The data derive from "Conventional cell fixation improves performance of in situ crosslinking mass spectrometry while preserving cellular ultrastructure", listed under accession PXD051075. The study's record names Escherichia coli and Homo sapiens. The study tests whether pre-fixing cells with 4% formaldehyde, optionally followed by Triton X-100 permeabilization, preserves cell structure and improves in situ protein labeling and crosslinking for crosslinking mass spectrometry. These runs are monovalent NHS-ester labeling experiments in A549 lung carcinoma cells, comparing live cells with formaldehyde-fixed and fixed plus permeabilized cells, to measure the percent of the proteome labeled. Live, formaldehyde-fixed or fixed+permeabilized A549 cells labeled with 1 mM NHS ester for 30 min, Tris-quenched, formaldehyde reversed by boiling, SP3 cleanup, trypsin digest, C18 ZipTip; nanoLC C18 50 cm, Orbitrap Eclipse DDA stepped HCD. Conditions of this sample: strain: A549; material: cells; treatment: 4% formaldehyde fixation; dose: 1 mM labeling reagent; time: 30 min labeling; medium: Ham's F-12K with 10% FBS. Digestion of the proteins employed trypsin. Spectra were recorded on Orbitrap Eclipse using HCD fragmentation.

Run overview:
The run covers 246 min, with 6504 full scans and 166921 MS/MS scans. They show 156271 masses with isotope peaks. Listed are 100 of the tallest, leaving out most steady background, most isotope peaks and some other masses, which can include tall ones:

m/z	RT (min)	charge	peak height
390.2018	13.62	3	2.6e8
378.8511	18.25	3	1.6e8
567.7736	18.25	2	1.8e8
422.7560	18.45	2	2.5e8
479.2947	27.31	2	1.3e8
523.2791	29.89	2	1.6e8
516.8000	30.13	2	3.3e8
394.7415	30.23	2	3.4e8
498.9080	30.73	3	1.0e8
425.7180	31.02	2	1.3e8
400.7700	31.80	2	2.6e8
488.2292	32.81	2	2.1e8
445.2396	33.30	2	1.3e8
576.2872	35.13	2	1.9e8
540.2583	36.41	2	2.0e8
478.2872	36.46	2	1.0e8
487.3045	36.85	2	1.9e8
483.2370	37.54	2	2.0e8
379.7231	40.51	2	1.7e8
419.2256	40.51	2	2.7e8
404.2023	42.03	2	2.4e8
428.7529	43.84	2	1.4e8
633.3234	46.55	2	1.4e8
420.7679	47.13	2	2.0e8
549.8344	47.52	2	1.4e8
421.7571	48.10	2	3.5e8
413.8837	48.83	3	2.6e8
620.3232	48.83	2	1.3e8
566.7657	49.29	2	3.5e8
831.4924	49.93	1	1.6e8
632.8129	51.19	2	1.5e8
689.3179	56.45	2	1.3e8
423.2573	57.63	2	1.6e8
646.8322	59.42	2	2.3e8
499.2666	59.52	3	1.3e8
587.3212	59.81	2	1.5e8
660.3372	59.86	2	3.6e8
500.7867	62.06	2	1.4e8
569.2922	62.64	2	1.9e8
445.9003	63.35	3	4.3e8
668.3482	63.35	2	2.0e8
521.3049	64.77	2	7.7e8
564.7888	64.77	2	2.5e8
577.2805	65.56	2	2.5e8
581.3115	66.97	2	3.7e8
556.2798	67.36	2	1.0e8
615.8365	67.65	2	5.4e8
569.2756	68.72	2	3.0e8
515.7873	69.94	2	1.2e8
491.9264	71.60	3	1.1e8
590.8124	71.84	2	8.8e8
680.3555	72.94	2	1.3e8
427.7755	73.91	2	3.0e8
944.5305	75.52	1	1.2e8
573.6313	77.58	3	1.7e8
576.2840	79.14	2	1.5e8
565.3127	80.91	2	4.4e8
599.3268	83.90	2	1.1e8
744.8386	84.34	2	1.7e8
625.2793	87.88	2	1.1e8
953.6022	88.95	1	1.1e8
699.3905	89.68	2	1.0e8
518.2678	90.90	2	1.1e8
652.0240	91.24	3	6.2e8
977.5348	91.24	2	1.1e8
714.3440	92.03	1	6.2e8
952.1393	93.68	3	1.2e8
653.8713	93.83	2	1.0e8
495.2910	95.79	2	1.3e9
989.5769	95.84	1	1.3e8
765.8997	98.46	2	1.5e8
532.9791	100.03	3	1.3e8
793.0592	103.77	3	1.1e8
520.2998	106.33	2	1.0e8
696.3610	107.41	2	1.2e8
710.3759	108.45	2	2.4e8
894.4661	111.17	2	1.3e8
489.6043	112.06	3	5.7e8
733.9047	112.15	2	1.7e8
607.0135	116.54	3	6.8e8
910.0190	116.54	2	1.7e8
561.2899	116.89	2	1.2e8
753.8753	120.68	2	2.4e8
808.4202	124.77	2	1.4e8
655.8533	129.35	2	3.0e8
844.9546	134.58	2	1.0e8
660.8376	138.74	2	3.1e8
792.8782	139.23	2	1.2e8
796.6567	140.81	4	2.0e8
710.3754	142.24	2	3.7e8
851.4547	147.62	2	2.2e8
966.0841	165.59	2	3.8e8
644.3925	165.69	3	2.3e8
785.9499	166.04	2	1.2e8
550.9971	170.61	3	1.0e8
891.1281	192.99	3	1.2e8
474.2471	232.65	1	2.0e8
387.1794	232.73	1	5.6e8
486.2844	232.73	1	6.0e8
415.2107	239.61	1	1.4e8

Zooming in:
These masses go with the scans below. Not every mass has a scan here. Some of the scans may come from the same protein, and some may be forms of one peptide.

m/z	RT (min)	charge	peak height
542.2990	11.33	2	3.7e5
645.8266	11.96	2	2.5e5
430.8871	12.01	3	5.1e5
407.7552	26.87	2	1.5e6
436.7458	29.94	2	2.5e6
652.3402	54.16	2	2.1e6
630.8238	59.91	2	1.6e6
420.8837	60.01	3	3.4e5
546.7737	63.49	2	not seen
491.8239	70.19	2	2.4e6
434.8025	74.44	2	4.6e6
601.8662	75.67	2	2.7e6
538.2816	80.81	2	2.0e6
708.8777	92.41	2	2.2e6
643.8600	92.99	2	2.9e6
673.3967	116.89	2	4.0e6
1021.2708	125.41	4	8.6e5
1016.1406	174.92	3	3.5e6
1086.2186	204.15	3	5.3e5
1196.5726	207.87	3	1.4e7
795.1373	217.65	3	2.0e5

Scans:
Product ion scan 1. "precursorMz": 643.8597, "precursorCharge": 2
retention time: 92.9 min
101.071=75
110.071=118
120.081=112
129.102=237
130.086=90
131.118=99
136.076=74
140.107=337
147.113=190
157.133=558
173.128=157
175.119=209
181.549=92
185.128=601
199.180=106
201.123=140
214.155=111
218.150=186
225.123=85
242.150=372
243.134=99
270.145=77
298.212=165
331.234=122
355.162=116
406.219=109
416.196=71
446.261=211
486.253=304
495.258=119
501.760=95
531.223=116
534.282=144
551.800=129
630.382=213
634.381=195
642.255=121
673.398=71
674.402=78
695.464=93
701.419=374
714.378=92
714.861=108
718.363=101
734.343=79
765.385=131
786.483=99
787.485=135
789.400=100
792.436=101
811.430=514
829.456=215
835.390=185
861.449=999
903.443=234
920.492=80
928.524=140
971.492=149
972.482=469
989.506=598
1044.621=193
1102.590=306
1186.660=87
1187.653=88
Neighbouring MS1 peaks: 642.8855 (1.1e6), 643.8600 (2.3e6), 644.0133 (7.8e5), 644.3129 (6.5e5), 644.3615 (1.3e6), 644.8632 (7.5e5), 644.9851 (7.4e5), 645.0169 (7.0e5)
Identified fragments: y1 +K at 147.113, y2 +A at 218.150, y3 +I at 331.234, y4 +D at 446.261, y5 +K[Propionyl] at 630.382, y6 +A at 701.419, y7 +C[Carbamidomethyl] at 861.449, y8 +Q at 989.506, y8^2+ at 495.258, y9 +I at 1102.590, y9^2+ at 551.800, b2 +AL at 185.128, b3 +I at 298.212, y1-H2O at 129.102, y1-NH3 at 130.086, y2-NH3 at 201.123, y8-H2O at 971.492, y8-NH3 at 972.482, y8-H2O^2+ at 486.253, a2 at 157.133, int IQ-CO at 214.155, int IQ at 242.150, int C[Carbamidomethyl]AK[Propionyl] at 416.196, int C[Carbamidomethyl]AK[Propionyl]D at 531.223, immonium Q at 101.071
Candidate: ALIQC[Carbamidomethyl]AK[Propionyl]DIAK
Chance of being right: 0.90

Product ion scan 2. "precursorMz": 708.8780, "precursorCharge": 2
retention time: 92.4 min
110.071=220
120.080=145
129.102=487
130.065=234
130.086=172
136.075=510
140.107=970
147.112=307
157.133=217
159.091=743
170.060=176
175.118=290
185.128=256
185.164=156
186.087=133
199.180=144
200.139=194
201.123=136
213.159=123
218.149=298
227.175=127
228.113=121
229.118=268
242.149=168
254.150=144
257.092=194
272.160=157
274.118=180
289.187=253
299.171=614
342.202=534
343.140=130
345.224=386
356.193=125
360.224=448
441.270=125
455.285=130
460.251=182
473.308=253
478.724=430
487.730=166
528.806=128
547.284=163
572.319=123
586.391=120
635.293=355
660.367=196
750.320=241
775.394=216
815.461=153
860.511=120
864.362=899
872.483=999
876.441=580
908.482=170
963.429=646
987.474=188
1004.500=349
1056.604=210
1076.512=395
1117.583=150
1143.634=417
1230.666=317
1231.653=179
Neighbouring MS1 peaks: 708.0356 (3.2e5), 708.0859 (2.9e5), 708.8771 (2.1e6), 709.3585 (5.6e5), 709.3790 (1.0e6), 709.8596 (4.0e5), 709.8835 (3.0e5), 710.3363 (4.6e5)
Identified fragments: y1 +K at 147.112, y2 +A at 218.149, y3 +A at 289.187, y4 +A at 360.224, y5 +I at 473.308, y6 +I at 586.391, y8 +ND at 815.461, y9 +G at 872.483, y10 +K[Propionyl] at 1056.604, y10^2+ at 528.806, y11 +S at 1143.634, y11^2+ at 572.319, y12 +S at 1230.666, b2 +WS at 274.118, y1-H2O at 129.102, y1-NH3 at 130.086, y2-H2O at 200.139, y2-NH3 at 201.123, y3-NH3 at 272.160, b3-H2O at 343.140, int DII at 342.202, int K[Propionyl]GN at 356.193, immonium W at 159.091
Candidate: WSSK[Propionyl]GNDIIAAAK
Chance of being right: 0.90

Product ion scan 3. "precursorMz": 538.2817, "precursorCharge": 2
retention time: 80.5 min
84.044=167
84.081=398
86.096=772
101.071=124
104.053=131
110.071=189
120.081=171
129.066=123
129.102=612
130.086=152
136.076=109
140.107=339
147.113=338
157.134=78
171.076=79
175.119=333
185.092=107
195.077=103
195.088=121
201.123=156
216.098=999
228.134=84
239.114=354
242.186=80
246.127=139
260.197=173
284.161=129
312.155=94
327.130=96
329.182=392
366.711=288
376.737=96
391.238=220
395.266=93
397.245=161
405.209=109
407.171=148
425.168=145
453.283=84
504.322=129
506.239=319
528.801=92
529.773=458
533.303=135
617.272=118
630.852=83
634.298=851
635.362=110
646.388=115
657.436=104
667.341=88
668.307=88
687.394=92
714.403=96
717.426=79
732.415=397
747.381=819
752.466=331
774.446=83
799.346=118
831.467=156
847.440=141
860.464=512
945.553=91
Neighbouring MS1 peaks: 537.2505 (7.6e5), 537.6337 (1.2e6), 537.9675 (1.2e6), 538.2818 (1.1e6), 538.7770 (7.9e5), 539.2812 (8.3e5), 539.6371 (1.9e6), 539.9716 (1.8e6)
Identified fragments: y1 +R at 175.119, y3 +CE at 407.171, y4 +V at 506.239, y5 +Q at 634.298, y6 +L at 747.381, y7 +L at 860.464, b2 +TN at 216.098, b3 +L at 329.182, y5-NH3 at 617.272, b3-NH3 at 312.155, prec-NH3^2+ at 529.773, int NL at 228.134, immonium E-H2O at 84.044, immonium L/I at 86.096, immonium Q at 101.071
Candidate: TNLLQVCER
Chance of being right: 0.99

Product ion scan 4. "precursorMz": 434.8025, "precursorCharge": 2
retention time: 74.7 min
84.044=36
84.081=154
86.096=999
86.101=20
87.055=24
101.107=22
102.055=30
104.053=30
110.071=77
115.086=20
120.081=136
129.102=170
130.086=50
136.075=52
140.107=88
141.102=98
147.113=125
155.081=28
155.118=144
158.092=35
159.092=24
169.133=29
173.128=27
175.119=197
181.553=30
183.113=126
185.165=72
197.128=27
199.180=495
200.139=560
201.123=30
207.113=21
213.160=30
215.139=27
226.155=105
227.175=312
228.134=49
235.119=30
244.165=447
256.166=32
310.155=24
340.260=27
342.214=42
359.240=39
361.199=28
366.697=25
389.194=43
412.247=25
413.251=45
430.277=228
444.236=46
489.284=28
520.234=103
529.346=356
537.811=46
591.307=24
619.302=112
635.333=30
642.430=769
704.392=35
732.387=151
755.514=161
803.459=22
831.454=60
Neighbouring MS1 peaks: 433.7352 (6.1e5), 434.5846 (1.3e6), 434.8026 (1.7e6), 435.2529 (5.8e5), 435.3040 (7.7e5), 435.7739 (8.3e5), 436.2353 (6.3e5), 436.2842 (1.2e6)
Identified fragments: y1 +R at 175.119, y2 +K[Propionyl] at 359.240, y3 +A at 430.277, y4 +V at 529.346, y5 +L at 642.430, y6 +L at 755.514, b2 +IL at 227.175, b3 +L at 340.260, y1-NH3 at 158.092, y2-NH3 at 342.214, y3-NH3 at 413.251, a2 at 199.180, int LV-CO at 185.165, int LV at 213.160, int AK[Propionyl] at 256.166, immonium L/I at 86.096
Candidate: ILLVAK[Propionyl]R
Chance of being right: 0.90

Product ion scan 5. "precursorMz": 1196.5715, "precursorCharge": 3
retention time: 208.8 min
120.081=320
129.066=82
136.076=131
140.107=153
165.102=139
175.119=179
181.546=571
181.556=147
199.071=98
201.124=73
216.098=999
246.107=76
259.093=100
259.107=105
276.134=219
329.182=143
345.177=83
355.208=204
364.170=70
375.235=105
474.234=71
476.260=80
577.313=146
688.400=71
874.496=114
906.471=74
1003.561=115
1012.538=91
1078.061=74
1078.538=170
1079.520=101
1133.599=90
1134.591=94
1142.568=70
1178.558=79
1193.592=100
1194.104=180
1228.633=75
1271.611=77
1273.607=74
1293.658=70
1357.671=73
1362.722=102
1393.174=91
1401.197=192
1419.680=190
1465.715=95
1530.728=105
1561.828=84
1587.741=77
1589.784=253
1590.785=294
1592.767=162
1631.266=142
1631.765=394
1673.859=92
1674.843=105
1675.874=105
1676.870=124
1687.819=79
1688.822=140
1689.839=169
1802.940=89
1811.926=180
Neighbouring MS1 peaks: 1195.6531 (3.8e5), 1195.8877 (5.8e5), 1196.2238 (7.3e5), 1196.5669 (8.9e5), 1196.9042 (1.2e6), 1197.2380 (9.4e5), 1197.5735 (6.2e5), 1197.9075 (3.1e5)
Identified fragments: y1 +R at 175.119, y3 +TV at 375.235, y5 +K[Propionyl]E at 688.400, y7 +SV at 874.496, y9 +MQ at 1133.599, y14 at 1673.859, b2 +TN at 216.098, b3 +I at 329.182, b2-NH3 at 199.071
Candidate: TNISDEESEQATEMLVHNAQNLMQSVK[Propionyl]ETVR
Chance of being right: 0.35
Runners-up: anything else (0.65)

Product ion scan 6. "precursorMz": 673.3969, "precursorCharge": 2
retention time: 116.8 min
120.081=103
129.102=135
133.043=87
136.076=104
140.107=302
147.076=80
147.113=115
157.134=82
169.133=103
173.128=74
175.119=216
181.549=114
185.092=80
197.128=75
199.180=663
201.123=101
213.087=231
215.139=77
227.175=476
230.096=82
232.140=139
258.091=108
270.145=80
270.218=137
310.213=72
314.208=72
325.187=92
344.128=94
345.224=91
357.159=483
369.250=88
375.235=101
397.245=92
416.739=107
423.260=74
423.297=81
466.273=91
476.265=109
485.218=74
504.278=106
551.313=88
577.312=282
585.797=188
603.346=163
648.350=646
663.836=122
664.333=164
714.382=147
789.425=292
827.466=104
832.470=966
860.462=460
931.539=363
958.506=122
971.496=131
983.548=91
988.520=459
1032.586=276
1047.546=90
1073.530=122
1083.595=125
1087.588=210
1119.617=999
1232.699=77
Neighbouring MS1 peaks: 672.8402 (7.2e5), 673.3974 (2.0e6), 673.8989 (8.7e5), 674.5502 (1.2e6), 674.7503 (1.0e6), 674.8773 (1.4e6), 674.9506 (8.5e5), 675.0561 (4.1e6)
Identified fragments: y1 +R at 175.119, y2 +G at 232.140, y3 +L at 345.224, y4 +M at 476.265, y5 +T at 577.312, y6 +A at 648.350, y7 +K[Propionyl] at 832.470, y7^2+ at 416.739, y8 +V at 931.539, y8^2+ at 466.273, y9 +T at 1032.586, y10 +S at 1119.617, y11 +L at 1232.699, b2 +IL at 227.175, b3 +S at 314.208, y10-H2O^2+ at 551.313, b4-H2O at 397.245, a2 at 199.180, int LS-CO at 173.128, int LS at 201.123
Candidate: ILSTVK[Propionyl]ATMLGR
Chance of being right: 0.90

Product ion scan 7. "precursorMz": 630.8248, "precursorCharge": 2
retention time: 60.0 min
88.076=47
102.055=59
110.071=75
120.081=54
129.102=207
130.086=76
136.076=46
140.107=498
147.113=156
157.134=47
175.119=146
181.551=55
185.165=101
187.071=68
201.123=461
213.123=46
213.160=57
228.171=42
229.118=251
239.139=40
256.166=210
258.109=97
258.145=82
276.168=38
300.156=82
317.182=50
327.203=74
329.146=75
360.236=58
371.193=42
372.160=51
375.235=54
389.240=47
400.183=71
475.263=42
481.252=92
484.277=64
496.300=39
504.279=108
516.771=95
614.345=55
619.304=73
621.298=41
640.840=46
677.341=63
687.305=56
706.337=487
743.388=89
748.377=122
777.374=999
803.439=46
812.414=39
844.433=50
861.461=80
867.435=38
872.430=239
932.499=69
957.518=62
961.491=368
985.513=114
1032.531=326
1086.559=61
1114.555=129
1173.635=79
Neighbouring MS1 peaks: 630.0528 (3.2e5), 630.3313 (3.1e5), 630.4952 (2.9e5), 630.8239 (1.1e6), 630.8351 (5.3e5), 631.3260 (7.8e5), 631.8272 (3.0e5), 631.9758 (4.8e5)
Identified fragments: y1 +R at 175.119, y2 +T at 276.168, y3 +V at 375.235, y4 +E at 504.279, y5 +D at 619.304, y6 +S at 706.337, y7 +A at 777.374, y8 +K[Propionyl] at 961.491, y8^2+ at 481.252, y9 +A at 1032.531, y9^2+ at 516.771, b2 +DI at 229.118, b3 +A at 300.156, b4 +K[Propionyl] at 484.277, a2 at 201.123, int AK[Propionyl]-CO at 228.171, int AK[Propionyl] at 256.166, int AK[Propionyl]A at 327.203, immonium E at 102.055
Candidate: DIAK[Propionyl]ASDEVTR
Chance of being right: 0.90

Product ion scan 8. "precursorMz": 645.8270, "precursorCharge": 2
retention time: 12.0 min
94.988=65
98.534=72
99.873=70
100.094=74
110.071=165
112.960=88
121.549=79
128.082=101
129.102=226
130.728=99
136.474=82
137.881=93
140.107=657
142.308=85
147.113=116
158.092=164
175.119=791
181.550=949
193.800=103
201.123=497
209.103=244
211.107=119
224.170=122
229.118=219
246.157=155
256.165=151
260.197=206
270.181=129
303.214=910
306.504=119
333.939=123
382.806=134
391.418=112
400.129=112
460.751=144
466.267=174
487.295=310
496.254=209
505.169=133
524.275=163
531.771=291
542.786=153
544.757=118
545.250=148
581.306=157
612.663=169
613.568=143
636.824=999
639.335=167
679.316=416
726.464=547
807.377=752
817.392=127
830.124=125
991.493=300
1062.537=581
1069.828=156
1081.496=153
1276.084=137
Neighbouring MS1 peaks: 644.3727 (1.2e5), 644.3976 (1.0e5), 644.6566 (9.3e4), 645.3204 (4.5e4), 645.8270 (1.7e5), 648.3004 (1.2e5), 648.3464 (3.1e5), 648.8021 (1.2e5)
Identified fragments: y1 +R at 175.119, y2 +K at 303.214, y5 +C[Carbamidomethyl]TD at 679.316, y6 +Q at 807.377, y7 +K[Propionyl] at 991.493, y7^2+ at 496.254, y8 +A at 1062.537, y8^2+ at 531.771, y9^2+ +V at 581.306, b2 +EV at 229.118, y1-NH3 at 158.092, b2-H2O at 211.107, b4-H2O at 466.267, a2 at 201.123, prec-H2O^2+ at 636.824, int AK[Propionyl] at 256.165, int QC[Carbamidomethyl]TD at 505.169
Candidate: EVAK[Propionyl]QC[Carbamidomethyl]TDKR
Chance of being right: 0.90

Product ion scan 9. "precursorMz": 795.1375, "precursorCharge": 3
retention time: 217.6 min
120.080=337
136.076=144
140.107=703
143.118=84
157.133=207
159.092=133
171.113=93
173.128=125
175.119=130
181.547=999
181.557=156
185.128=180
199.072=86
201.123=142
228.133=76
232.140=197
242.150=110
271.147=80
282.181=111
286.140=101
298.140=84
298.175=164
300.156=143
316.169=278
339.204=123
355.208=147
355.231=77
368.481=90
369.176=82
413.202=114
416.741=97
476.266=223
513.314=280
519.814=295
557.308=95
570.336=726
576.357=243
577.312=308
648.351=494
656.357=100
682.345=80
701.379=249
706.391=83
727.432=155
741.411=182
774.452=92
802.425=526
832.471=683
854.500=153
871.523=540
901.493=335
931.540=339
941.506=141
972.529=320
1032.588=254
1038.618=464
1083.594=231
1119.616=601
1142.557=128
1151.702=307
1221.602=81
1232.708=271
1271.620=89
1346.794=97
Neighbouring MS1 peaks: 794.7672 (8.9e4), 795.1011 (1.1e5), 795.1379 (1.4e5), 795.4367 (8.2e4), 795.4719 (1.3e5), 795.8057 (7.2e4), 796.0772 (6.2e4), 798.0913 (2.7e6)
Relative to scan 6, this peptide measures about 1037.61 Da heavier. Shared peaks include scan 6's y5, y6, y7, y7^2+, y8, y9, y10 and y11.
Identified fragments: y1 +R at 175.119, y2 +G at 232.140, y4 +ML at 476.266, y5 +T at 577.312, y6 +A at 648.351, y7 +K[Propionyl] at 832.471, y7^2+ at 416.741, y8 +V at 931.540, y9 +T at 1032.588, y10 +S at 1119.616, y11 +L at 1232.708, b7 at 741.411, b8 +L at 854.500, b9 +K[Propionyl] at 1038.618, b9^2+ at 519.814, b10 +I at 1151.702, b10^2+ at 576.357, y6-NH3^2+ at 316.169, int VK[Propionyl]A at 355.231
Candidate: IPTISTQLK[Propionyl]ILSTVK[Propionyl]ATMLGR
Chance of being right: 0.90

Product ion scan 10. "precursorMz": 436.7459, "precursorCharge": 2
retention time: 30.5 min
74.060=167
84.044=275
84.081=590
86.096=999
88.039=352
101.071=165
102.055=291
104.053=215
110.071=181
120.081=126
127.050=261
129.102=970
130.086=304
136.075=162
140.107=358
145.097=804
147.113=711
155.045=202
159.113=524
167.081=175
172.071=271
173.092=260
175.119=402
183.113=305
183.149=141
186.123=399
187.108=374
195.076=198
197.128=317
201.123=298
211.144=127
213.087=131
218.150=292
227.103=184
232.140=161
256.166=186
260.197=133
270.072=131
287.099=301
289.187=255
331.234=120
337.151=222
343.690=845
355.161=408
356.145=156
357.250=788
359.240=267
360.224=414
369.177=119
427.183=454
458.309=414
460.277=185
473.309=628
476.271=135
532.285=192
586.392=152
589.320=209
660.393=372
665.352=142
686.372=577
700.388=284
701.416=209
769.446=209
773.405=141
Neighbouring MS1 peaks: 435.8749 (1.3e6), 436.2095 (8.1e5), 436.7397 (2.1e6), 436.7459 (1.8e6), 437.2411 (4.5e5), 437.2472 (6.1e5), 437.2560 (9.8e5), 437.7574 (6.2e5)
Compared with scan 2, the neutral mass is about 544.26 Da lighter. Recurring here: that scan's y1, y2, y3, y4, y5 and y6.
Identified fragments: y1 +K at 147.113, y2 +A at 218.150, y3 +A at 289.187, y4 +A at 360.224, y5 +I at 473.309, y6 +I at 586.392, y7 +D at 701.416, b2 +GN at 172.071, b3 +D at 287.099, y1-H2O at 129.102, y1-NH3 at 130.086, y2-NH3 at 201.123, b2-NH3 at 155.045, b3-NH3 at 270.072, int IAA at 256.166, immonium K-NH3 at 84.081, immonium L/I at 86.096, immonium D at 88.039
Candidate: GNDIIAAAK
Chance of being right: 0.99

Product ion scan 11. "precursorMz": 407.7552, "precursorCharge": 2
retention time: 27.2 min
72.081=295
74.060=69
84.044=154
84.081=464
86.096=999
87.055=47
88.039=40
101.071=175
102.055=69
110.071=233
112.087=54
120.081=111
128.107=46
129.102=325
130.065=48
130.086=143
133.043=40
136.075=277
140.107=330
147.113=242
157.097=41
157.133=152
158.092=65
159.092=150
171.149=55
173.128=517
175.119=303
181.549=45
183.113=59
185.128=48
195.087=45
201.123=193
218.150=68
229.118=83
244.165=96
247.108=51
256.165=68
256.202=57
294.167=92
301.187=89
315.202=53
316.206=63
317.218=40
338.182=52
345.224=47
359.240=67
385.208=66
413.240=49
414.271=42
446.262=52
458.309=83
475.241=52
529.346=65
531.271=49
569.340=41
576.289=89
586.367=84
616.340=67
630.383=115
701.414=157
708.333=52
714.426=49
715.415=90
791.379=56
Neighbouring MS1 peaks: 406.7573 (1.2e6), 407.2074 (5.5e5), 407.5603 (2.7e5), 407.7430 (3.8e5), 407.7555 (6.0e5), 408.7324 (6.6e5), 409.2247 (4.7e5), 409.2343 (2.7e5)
Identified fragments: y1 +K at 147.113, y2 +A at 218.150, y3 +V at 317.218, y4 +E at 446.262, y5 +K[Propionyl] at 630.383, y6 +A at 701.414, b2 +LA at 185.128, y1-H2O at 129.102, y1-NH3 at 130.086, y2-NH3 at 201.123, a2 at 157.133, int AK[Propionyl]E at 385.208, int K[Propionyl]EV at 413.240, immonium V at 72.081, immonium E-H2O at 84.044, immonium K-NH3 at 84.081, immonium L/I at 86.096, immonium E at 102.055
Candidate: LAK[Propionyl]EVAK
Chance of being right: 0.90

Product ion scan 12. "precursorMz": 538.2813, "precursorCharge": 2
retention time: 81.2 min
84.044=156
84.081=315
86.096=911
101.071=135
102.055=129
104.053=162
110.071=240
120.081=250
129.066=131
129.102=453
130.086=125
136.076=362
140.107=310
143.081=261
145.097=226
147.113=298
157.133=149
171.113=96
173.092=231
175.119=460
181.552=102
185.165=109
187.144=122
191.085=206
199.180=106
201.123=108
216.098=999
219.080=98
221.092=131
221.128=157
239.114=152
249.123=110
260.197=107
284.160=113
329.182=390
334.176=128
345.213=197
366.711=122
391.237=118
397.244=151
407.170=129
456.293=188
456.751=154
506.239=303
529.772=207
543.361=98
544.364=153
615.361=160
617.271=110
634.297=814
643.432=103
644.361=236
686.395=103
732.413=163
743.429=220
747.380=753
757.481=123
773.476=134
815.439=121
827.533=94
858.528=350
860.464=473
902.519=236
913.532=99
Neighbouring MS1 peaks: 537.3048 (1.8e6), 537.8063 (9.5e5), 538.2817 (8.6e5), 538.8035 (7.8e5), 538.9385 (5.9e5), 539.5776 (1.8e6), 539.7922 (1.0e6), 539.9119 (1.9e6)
Same precursor as scan 3. Recurring here: that scan's b2, b3, y1, y3, y4, y5, y6 and y7.
Identified fragments: y1 +R at 175.119, y3 +CE at 407.170, y4 +V at 506.239, y5 +Q at 634.297, y6 +L at 747.380, y7 +L at 860.464, b2 +TN at 216.098, b3 +L at 329.182, y5-NH3 at 617.271, prec-NH3^2+ at 529.772, immonium E-H2O at 84.044, immonium L/I at 86.096, immonium Q at 101.071, immonium E at 102.055
Candidate: TNLLQVCER
Chance of being right: 0.99

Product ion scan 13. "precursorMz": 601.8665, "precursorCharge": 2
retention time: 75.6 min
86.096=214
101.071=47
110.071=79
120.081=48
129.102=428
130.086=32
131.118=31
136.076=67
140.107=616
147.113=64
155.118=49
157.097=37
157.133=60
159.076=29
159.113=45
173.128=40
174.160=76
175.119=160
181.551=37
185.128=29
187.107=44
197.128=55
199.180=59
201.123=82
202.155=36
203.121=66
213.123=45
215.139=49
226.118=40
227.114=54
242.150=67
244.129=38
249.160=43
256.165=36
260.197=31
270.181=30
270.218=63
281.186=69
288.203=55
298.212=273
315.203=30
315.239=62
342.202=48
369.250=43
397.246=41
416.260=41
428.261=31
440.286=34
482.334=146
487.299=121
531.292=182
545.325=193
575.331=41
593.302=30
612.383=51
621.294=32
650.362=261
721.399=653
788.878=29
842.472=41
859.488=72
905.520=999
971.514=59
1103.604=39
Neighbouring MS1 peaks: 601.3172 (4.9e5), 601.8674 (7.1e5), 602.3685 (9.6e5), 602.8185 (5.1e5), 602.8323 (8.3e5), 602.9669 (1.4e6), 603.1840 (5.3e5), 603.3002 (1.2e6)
Identified fragments: y1 +R at 175.119, y2 +I at 288.203, y3 +Q at 416.260, y4 +A at 487.299, y5 +Y at 650.362, y6 +A at 721.399, y7 +K[Propionyl] at 905.520, y8^2+ +K[Propionyl] at 545.325, b2 +LK[Propionyl] at 298.212, b3 +K[Propionyl] at 482.334, b2-NH3 at 281.186, a2 at 270.218, int QI at 242.150, int K[Propionyl]A at 256.165, int K[Propionyl]K[Propionyl] at 369.250, int K[Propionyl]K[Propionyl]A at 440.286, immonium L/I at 86.096, immonium Q at 101.071, immonium Y at 136.076
Candidate: LK[Propionyl]K[Propionyl]AYAQIR
Chance of being right: 0.90

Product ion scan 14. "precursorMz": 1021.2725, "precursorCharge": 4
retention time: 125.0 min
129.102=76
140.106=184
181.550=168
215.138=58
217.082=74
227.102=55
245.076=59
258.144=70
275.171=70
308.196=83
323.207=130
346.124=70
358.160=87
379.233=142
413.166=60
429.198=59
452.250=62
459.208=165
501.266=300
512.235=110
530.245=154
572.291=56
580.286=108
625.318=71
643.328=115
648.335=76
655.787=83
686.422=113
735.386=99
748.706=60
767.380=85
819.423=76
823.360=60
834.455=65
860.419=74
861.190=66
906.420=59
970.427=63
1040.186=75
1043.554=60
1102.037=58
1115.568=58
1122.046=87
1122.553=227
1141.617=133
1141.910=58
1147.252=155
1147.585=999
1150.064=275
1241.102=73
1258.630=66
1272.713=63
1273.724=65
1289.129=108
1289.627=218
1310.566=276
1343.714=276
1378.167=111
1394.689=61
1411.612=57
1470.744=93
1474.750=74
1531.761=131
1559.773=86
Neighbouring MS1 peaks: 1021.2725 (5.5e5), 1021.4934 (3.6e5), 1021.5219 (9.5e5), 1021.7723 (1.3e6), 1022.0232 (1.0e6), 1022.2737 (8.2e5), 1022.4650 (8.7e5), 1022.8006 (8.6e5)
Identified fragments: y2 +QK at 275.171, y4 +PE at 501.266, y5 +F at 648.335, y7 +EE at 906.420, y19^2+ at 1150.064, y30^3+ at 1147.252, b2 +LT at 215.138, b4 +DE at 459.208, b5 +L at 572.291, b6 +A at 643.328, b12 at 1272.713, y1-H2O at 129.102, y2-NH3 at 258.144, b6-H2O at 625.318, b8-H2O at 819.423, b11-H2O at 1141.617, int PPL at 308.196, int PPK at 323.207, int TDE at 346.124, int DEL at 358.160, int LAPP at 379.233, int PEGE at 413.166, int EK[Propionyl]D at 429.198, int PEGEV at 512.235, b12 M+1 at 1273.724
Candidate: LTDELAPPKPPLPEGEVPPPRPPPPEEK[Propionyl]DEEFPEQK
Chance of being right: 0.25
Runners-up: anything else (0.75)

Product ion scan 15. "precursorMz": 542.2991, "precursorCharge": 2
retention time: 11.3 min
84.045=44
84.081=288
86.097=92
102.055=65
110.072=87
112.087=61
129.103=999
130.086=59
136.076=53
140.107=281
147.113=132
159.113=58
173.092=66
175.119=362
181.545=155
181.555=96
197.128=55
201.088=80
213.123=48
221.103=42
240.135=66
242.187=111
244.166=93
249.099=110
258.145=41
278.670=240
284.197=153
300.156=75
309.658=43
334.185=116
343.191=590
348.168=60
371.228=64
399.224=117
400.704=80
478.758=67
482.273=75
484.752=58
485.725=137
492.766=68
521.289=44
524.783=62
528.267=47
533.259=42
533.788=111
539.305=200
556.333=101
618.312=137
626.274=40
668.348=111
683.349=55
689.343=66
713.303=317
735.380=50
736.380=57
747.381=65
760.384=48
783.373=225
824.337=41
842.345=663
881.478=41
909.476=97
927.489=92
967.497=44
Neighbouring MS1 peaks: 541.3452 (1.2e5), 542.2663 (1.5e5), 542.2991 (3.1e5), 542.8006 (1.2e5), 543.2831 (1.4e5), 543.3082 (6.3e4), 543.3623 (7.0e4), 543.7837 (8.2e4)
Identified fragments: y1 +R at 175.119, y4 +PQR at 556.333, y4^2+ at 278.670, y5^2+ +E at 343.191, y6^2+ +D at 400.704, y7^2+ +K[Propionyl] at 492.766, b2 +VK[Propionyl] at 284.197, b3 +D at 399.224, b4 +E at 528.267, b7 +PQR at 909.476, y4-NH3 at 539.305, y5-NH3 at 668.348, y5-H2O^2+ at 334.185, y6-NH3 at 783.373, y7-NH3 at 967.497, a3 at 371.228, prec-NH3^2+ at 533.788, immonium E-H2O at 84.045, immonium E at 102.055, immonium R-NH3 at 112.087
Candidate: VK[Propionyl]DEPQRR
Chance of being right: 0.90

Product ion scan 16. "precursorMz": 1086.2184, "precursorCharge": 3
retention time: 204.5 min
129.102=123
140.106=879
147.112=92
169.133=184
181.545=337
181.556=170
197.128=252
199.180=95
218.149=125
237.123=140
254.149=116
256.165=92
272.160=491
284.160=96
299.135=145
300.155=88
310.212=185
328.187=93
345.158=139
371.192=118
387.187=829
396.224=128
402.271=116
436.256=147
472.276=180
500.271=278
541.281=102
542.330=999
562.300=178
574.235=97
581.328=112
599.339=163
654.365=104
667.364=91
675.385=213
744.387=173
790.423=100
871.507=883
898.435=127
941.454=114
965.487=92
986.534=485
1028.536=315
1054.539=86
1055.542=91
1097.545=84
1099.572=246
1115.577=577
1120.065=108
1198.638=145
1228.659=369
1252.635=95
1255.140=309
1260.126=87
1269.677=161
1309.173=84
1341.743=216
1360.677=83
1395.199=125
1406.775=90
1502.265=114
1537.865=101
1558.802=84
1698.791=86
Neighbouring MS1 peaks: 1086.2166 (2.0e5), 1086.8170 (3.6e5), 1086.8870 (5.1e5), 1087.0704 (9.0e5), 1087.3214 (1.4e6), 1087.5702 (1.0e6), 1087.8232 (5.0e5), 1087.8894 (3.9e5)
Identified fragments: y1 +K at 147.112, y5 at 542.330, y7 +SD at 744.387, y10 +GNI at 1028.536, y11 +A at 1099.572, y12 +V at 1198.638, y13 +A at 1269.677, y1-H2O at 129.102, y11-H2O^2+ at 541.281, b9-H2O at 941.454, b10-H2O at 1054.539, b10-H2O M+1 at 1055.542
Candidate: AASDELSK[Propionyl]TISPMVMDAK[Propionyl]AVAGNISDPGLQK
Chance of being right: 0.40
Runners-up: anything else (0.60)

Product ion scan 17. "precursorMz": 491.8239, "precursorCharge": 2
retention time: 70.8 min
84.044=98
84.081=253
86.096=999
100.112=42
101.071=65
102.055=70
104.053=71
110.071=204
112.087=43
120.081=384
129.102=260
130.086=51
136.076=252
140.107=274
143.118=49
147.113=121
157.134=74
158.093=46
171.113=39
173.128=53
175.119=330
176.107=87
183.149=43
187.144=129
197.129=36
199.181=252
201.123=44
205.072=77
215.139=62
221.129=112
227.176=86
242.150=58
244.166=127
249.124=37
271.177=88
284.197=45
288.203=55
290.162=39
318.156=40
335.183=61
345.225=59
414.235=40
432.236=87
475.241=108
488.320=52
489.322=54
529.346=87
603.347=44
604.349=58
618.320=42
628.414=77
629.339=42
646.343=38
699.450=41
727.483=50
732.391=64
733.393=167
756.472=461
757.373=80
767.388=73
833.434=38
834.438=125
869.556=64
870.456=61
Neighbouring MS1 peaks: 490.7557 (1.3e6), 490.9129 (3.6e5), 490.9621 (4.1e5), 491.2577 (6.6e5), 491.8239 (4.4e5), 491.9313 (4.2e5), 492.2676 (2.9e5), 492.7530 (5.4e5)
Identified fragments: y1 +R at 175.119, y4 +AK[Propionyl]V at 529.346, y5 +V at 628.414, y6 +A at 699.450, y7 +G at 756.472, y8 +L at 869.556, b2 +IL at 227.176, b3 +G at 284.197, y1-NH3 at 158.093, a2 at 199.181, int LGA at 242.150, immonium L/I at 86.096, immonium R-NH3 at 112.087
Candidate: ILGAVAK[Propionyl]VR
Chance of being right: 0.90

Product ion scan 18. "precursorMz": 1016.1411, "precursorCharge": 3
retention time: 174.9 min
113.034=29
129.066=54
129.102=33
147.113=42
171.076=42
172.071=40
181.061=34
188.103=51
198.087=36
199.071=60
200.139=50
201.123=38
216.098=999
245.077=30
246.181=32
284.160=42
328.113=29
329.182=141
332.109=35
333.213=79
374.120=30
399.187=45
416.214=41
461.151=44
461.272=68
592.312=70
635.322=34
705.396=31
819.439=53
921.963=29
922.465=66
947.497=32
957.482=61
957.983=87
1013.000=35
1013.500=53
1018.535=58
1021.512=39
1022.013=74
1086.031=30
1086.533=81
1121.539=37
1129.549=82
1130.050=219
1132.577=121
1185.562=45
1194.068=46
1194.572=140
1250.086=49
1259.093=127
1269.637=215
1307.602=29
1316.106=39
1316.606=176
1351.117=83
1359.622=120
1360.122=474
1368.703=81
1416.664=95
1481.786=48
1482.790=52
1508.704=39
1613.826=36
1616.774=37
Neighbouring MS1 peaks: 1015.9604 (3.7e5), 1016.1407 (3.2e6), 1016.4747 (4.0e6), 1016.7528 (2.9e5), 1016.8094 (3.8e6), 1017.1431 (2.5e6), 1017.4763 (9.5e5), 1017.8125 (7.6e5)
Identified fragments: y1 +K at 147.113, y2 +V at 246.181, y3 +S at 333.213, y4 +Q at 461.272, y5 +M at 592.312, y6 +L at 705.396, y7 +N at 819.439, y8 +Q at 947.497, y9 +A at 1018.535, y10 +N at 1132.577, y11 +H at 1269.637, y11^2+ at 635.322, y12 +V at 1368.703, y13 +L at 1481.786, y16^2+ +TEM at 921.963, y17^2+ +A at 957.482, y18^2+ +Q at 1021.512, y19^2+ +E at 1086.031, y20^2+ +S at 1129.549, y21^2+ +E at 1194.068, y23^2+ +DE at 1316.106, y24^2+ +S at 1359.622, b2 +TN at 216.098, b3 +I at 329.182, b4 +S at 416.214, y1-H2O at 129.102, y18-NH3^2+ at 1013.000, y21-NH3^2+ at 1185.562, y22-NH3^2+ at 1250.086, y23-NH3^2+ at 1307.602, y24-NH3^2+ at 1351.117, b2-H2O at 198.087, b2-NH3 at 199.071, b4-NH3 at 399.187, a2 at 188.103, int IS at 201.123, int DE at 245.077, int SDE at 332.109, int DEE at 374.120, int SDEE at 461.151, y17^2+ M+1 at 957.983, y18-NH3^2+ M+1 at 1013.500, y18^2+ M+1 at 1022.013, y13 M+1 at 1482.790
Candidate: TNISDEESEQATEMLVHNAQNLMQSVK
Chance of being right: 0.99

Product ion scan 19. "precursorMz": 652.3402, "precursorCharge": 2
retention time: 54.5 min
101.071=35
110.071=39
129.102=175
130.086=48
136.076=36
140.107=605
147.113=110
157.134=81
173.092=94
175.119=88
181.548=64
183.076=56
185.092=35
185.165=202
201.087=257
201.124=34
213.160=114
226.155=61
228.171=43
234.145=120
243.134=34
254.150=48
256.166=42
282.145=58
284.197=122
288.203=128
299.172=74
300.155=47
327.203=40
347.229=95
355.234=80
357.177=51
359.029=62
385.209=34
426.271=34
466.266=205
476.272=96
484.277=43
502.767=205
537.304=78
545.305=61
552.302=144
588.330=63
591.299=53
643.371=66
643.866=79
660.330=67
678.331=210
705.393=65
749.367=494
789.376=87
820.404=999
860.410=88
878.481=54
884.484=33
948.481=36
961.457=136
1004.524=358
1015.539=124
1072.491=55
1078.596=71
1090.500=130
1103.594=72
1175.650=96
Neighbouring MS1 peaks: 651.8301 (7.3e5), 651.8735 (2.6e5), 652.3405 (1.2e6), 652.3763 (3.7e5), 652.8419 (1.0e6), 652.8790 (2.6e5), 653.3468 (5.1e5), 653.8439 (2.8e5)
Identified fragments: y1 +K at 147.113, y2 +S at 234.145, y3 +L at 347.229, y4 +E at 476.272, y5 +D at 591.299, y6 +S at 678.331, y7 +A at 749.367, y8 +A at 820.404, y9 +K[Propionyl] at 1004.524, y9^2+ at 502.767, y10 +V at 1103.594, y10^2+ at 552.302, b2 +EA at 201.087, b3 +V at 300.155, b4 +K[Propionyl] at 484.277, y1-H2O at 129.102, y1-NH3 at 130.086, b2-H2O at 183.076, b3-H2O at 282.145, b4-H2O at 466.266, b5-H2O at 537.304, a2 at 173.092, int LS at 201.124, int K[Propionyl]A-CO at 228.171, int EL at 243.134, int K[Propionyl]A at 256.166, int VK[Propionyl] at 284.197, int K[Propionyl]AA at 327.203, int AVK[Propionyl] at 355.234, int AVK[Propionyl]A at 426.271
Candidate: EAVK[Propionyl]AASDELSK
Chance of being right: 0.90

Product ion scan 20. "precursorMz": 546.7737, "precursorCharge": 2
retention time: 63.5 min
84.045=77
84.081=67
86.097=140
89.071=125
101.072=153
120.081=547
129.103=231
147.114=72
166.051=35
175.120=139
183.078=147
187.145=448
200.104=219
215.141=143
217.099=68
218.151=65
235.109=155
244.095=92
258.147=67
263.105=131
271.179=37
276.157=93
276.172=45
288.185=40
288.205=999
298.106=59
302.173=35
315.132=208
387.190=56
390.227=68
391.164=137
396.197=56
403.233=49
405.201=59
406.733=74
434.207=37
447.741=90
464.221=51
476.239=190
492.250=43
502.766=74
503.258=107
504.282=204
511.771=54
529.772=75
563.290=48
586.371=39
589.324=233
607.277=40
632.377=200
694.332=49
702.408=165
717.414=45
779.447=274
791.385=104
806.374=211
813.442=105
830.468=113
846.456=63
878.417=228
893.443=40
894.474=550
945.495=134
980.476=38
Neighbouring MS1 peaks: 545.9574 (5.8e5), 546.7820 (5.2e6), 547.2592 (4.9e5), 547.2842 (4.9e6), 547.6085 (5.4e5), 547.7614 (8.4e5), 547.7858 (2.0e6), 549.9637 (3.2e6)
Identified fragments: y1 +K at 147.114, y2 +A at 218.151, y4 +MD at 464.221, y5 +V at 563.290, y6 +M at 694.332, y7 +P at 791.385, y7^2+ at 396.197, y8 +S at 878.417, b2 +TI at 215.141, b3 +S at 302.173, y1-H2O at 129.103, y7-H2O^2+ at 387.190, a2 at 187.145, immonium K-NH3 at 84.081, immonium L/I at 86.097
Candidate: TISPMVMDAK
Chance of being right: 0.99
Probable second peptide in the scan: FDQLLAEEK, charge 2, m/z 546.78; its peaks: b2 at 263.105, y2 at 276.157, b3 at 391.164, y3 at 405.201, y4 at 476.239, y5 at 589.324, y6 at 702.408, y7 at 830.468, y8 at 945.495

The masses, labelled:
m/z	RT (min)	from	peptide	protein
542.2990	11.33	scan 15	VK[Propionyl]DEPQRR	HMGN2 (or a close relative)
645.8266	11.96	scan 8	EVAK[Propionyl]QC[Carbamidomethyl]TDKR	VCL
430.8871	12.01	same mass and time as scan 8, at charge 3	EVAK[Propionyl]QC[Carbamidomethyl]TDKR	VCL
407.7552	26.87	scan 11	LAK[Propionyl]EVAK	VCL (or a close relative)
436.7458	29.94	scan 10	GNDIIAAAK	VCL
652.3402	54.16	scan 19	EAVK[Propionyl]AASDELSK	VCL
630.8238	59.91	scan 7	DIAK[Propionyl]ASDEVTR	VCL
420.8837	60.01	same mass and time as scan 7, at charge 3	DIAK[Propionyl]ASDEVTR	VCL
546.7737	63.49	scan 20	TISPMVMDAK	VCL
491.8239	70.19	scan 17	ILGAVAK[Propionyl]VR	VCL
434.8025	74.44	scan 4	ILLVAK[Propionyl]R	VCL
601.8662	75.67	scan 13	LK[Propionyl]K[Propionyl]AYAQIR	ALDH7A1
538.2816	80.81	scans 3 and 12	TNLLQVCER	VCL
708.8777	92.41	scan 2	WSSK[Propionyl]GNDIIAAAK	VCL
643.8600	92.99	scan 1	ALIQC[Carbamidomethyl]AK[Propionyl]DIAK	VCL
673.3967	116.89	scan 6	ILSTVK[Propionyl]ATMLGR	VCL
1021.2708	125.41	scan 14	LTDELAPPKPPLPEGEVPPPRPPPPEEK[Propionyl]DEEFPEQK (only a guess)	VCL, if the peptide is right
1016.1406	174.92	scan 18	TNISDEESEQATEMLVHNAQNLMQSVK	VCL
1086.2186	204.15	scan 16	AASDELSK[Propionyl]TISPMVMDAK[Propionyl]AVAGNISDPGLQK (only a guess)	VCL, if the peptide is right
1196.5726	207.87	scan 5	TNISDEESEQATEMLVHNAQNLMQSVK[Propionyl]ETVR (only a guess)	VCL, if the peptide is right
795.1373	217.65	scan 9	IPTISTQLK[Propionyl]ILSTVK[Propionyl]ATMLGR	VCL

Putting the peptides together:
- Scans 1, 2, 3, 4, 6, 7, 8, 9, 10, 11, 12, 17, 18, 19 and 20: 14 peptides of Vinculin (VCL, P18206). These scans cover residues 763-769, 781-802, 824-832, 980-992, 1014-1044 and 1047-1103 of its 1134 residues. 1 of the peptides could also come from a close relative. Scans 5, 14 and 16 may belong here too.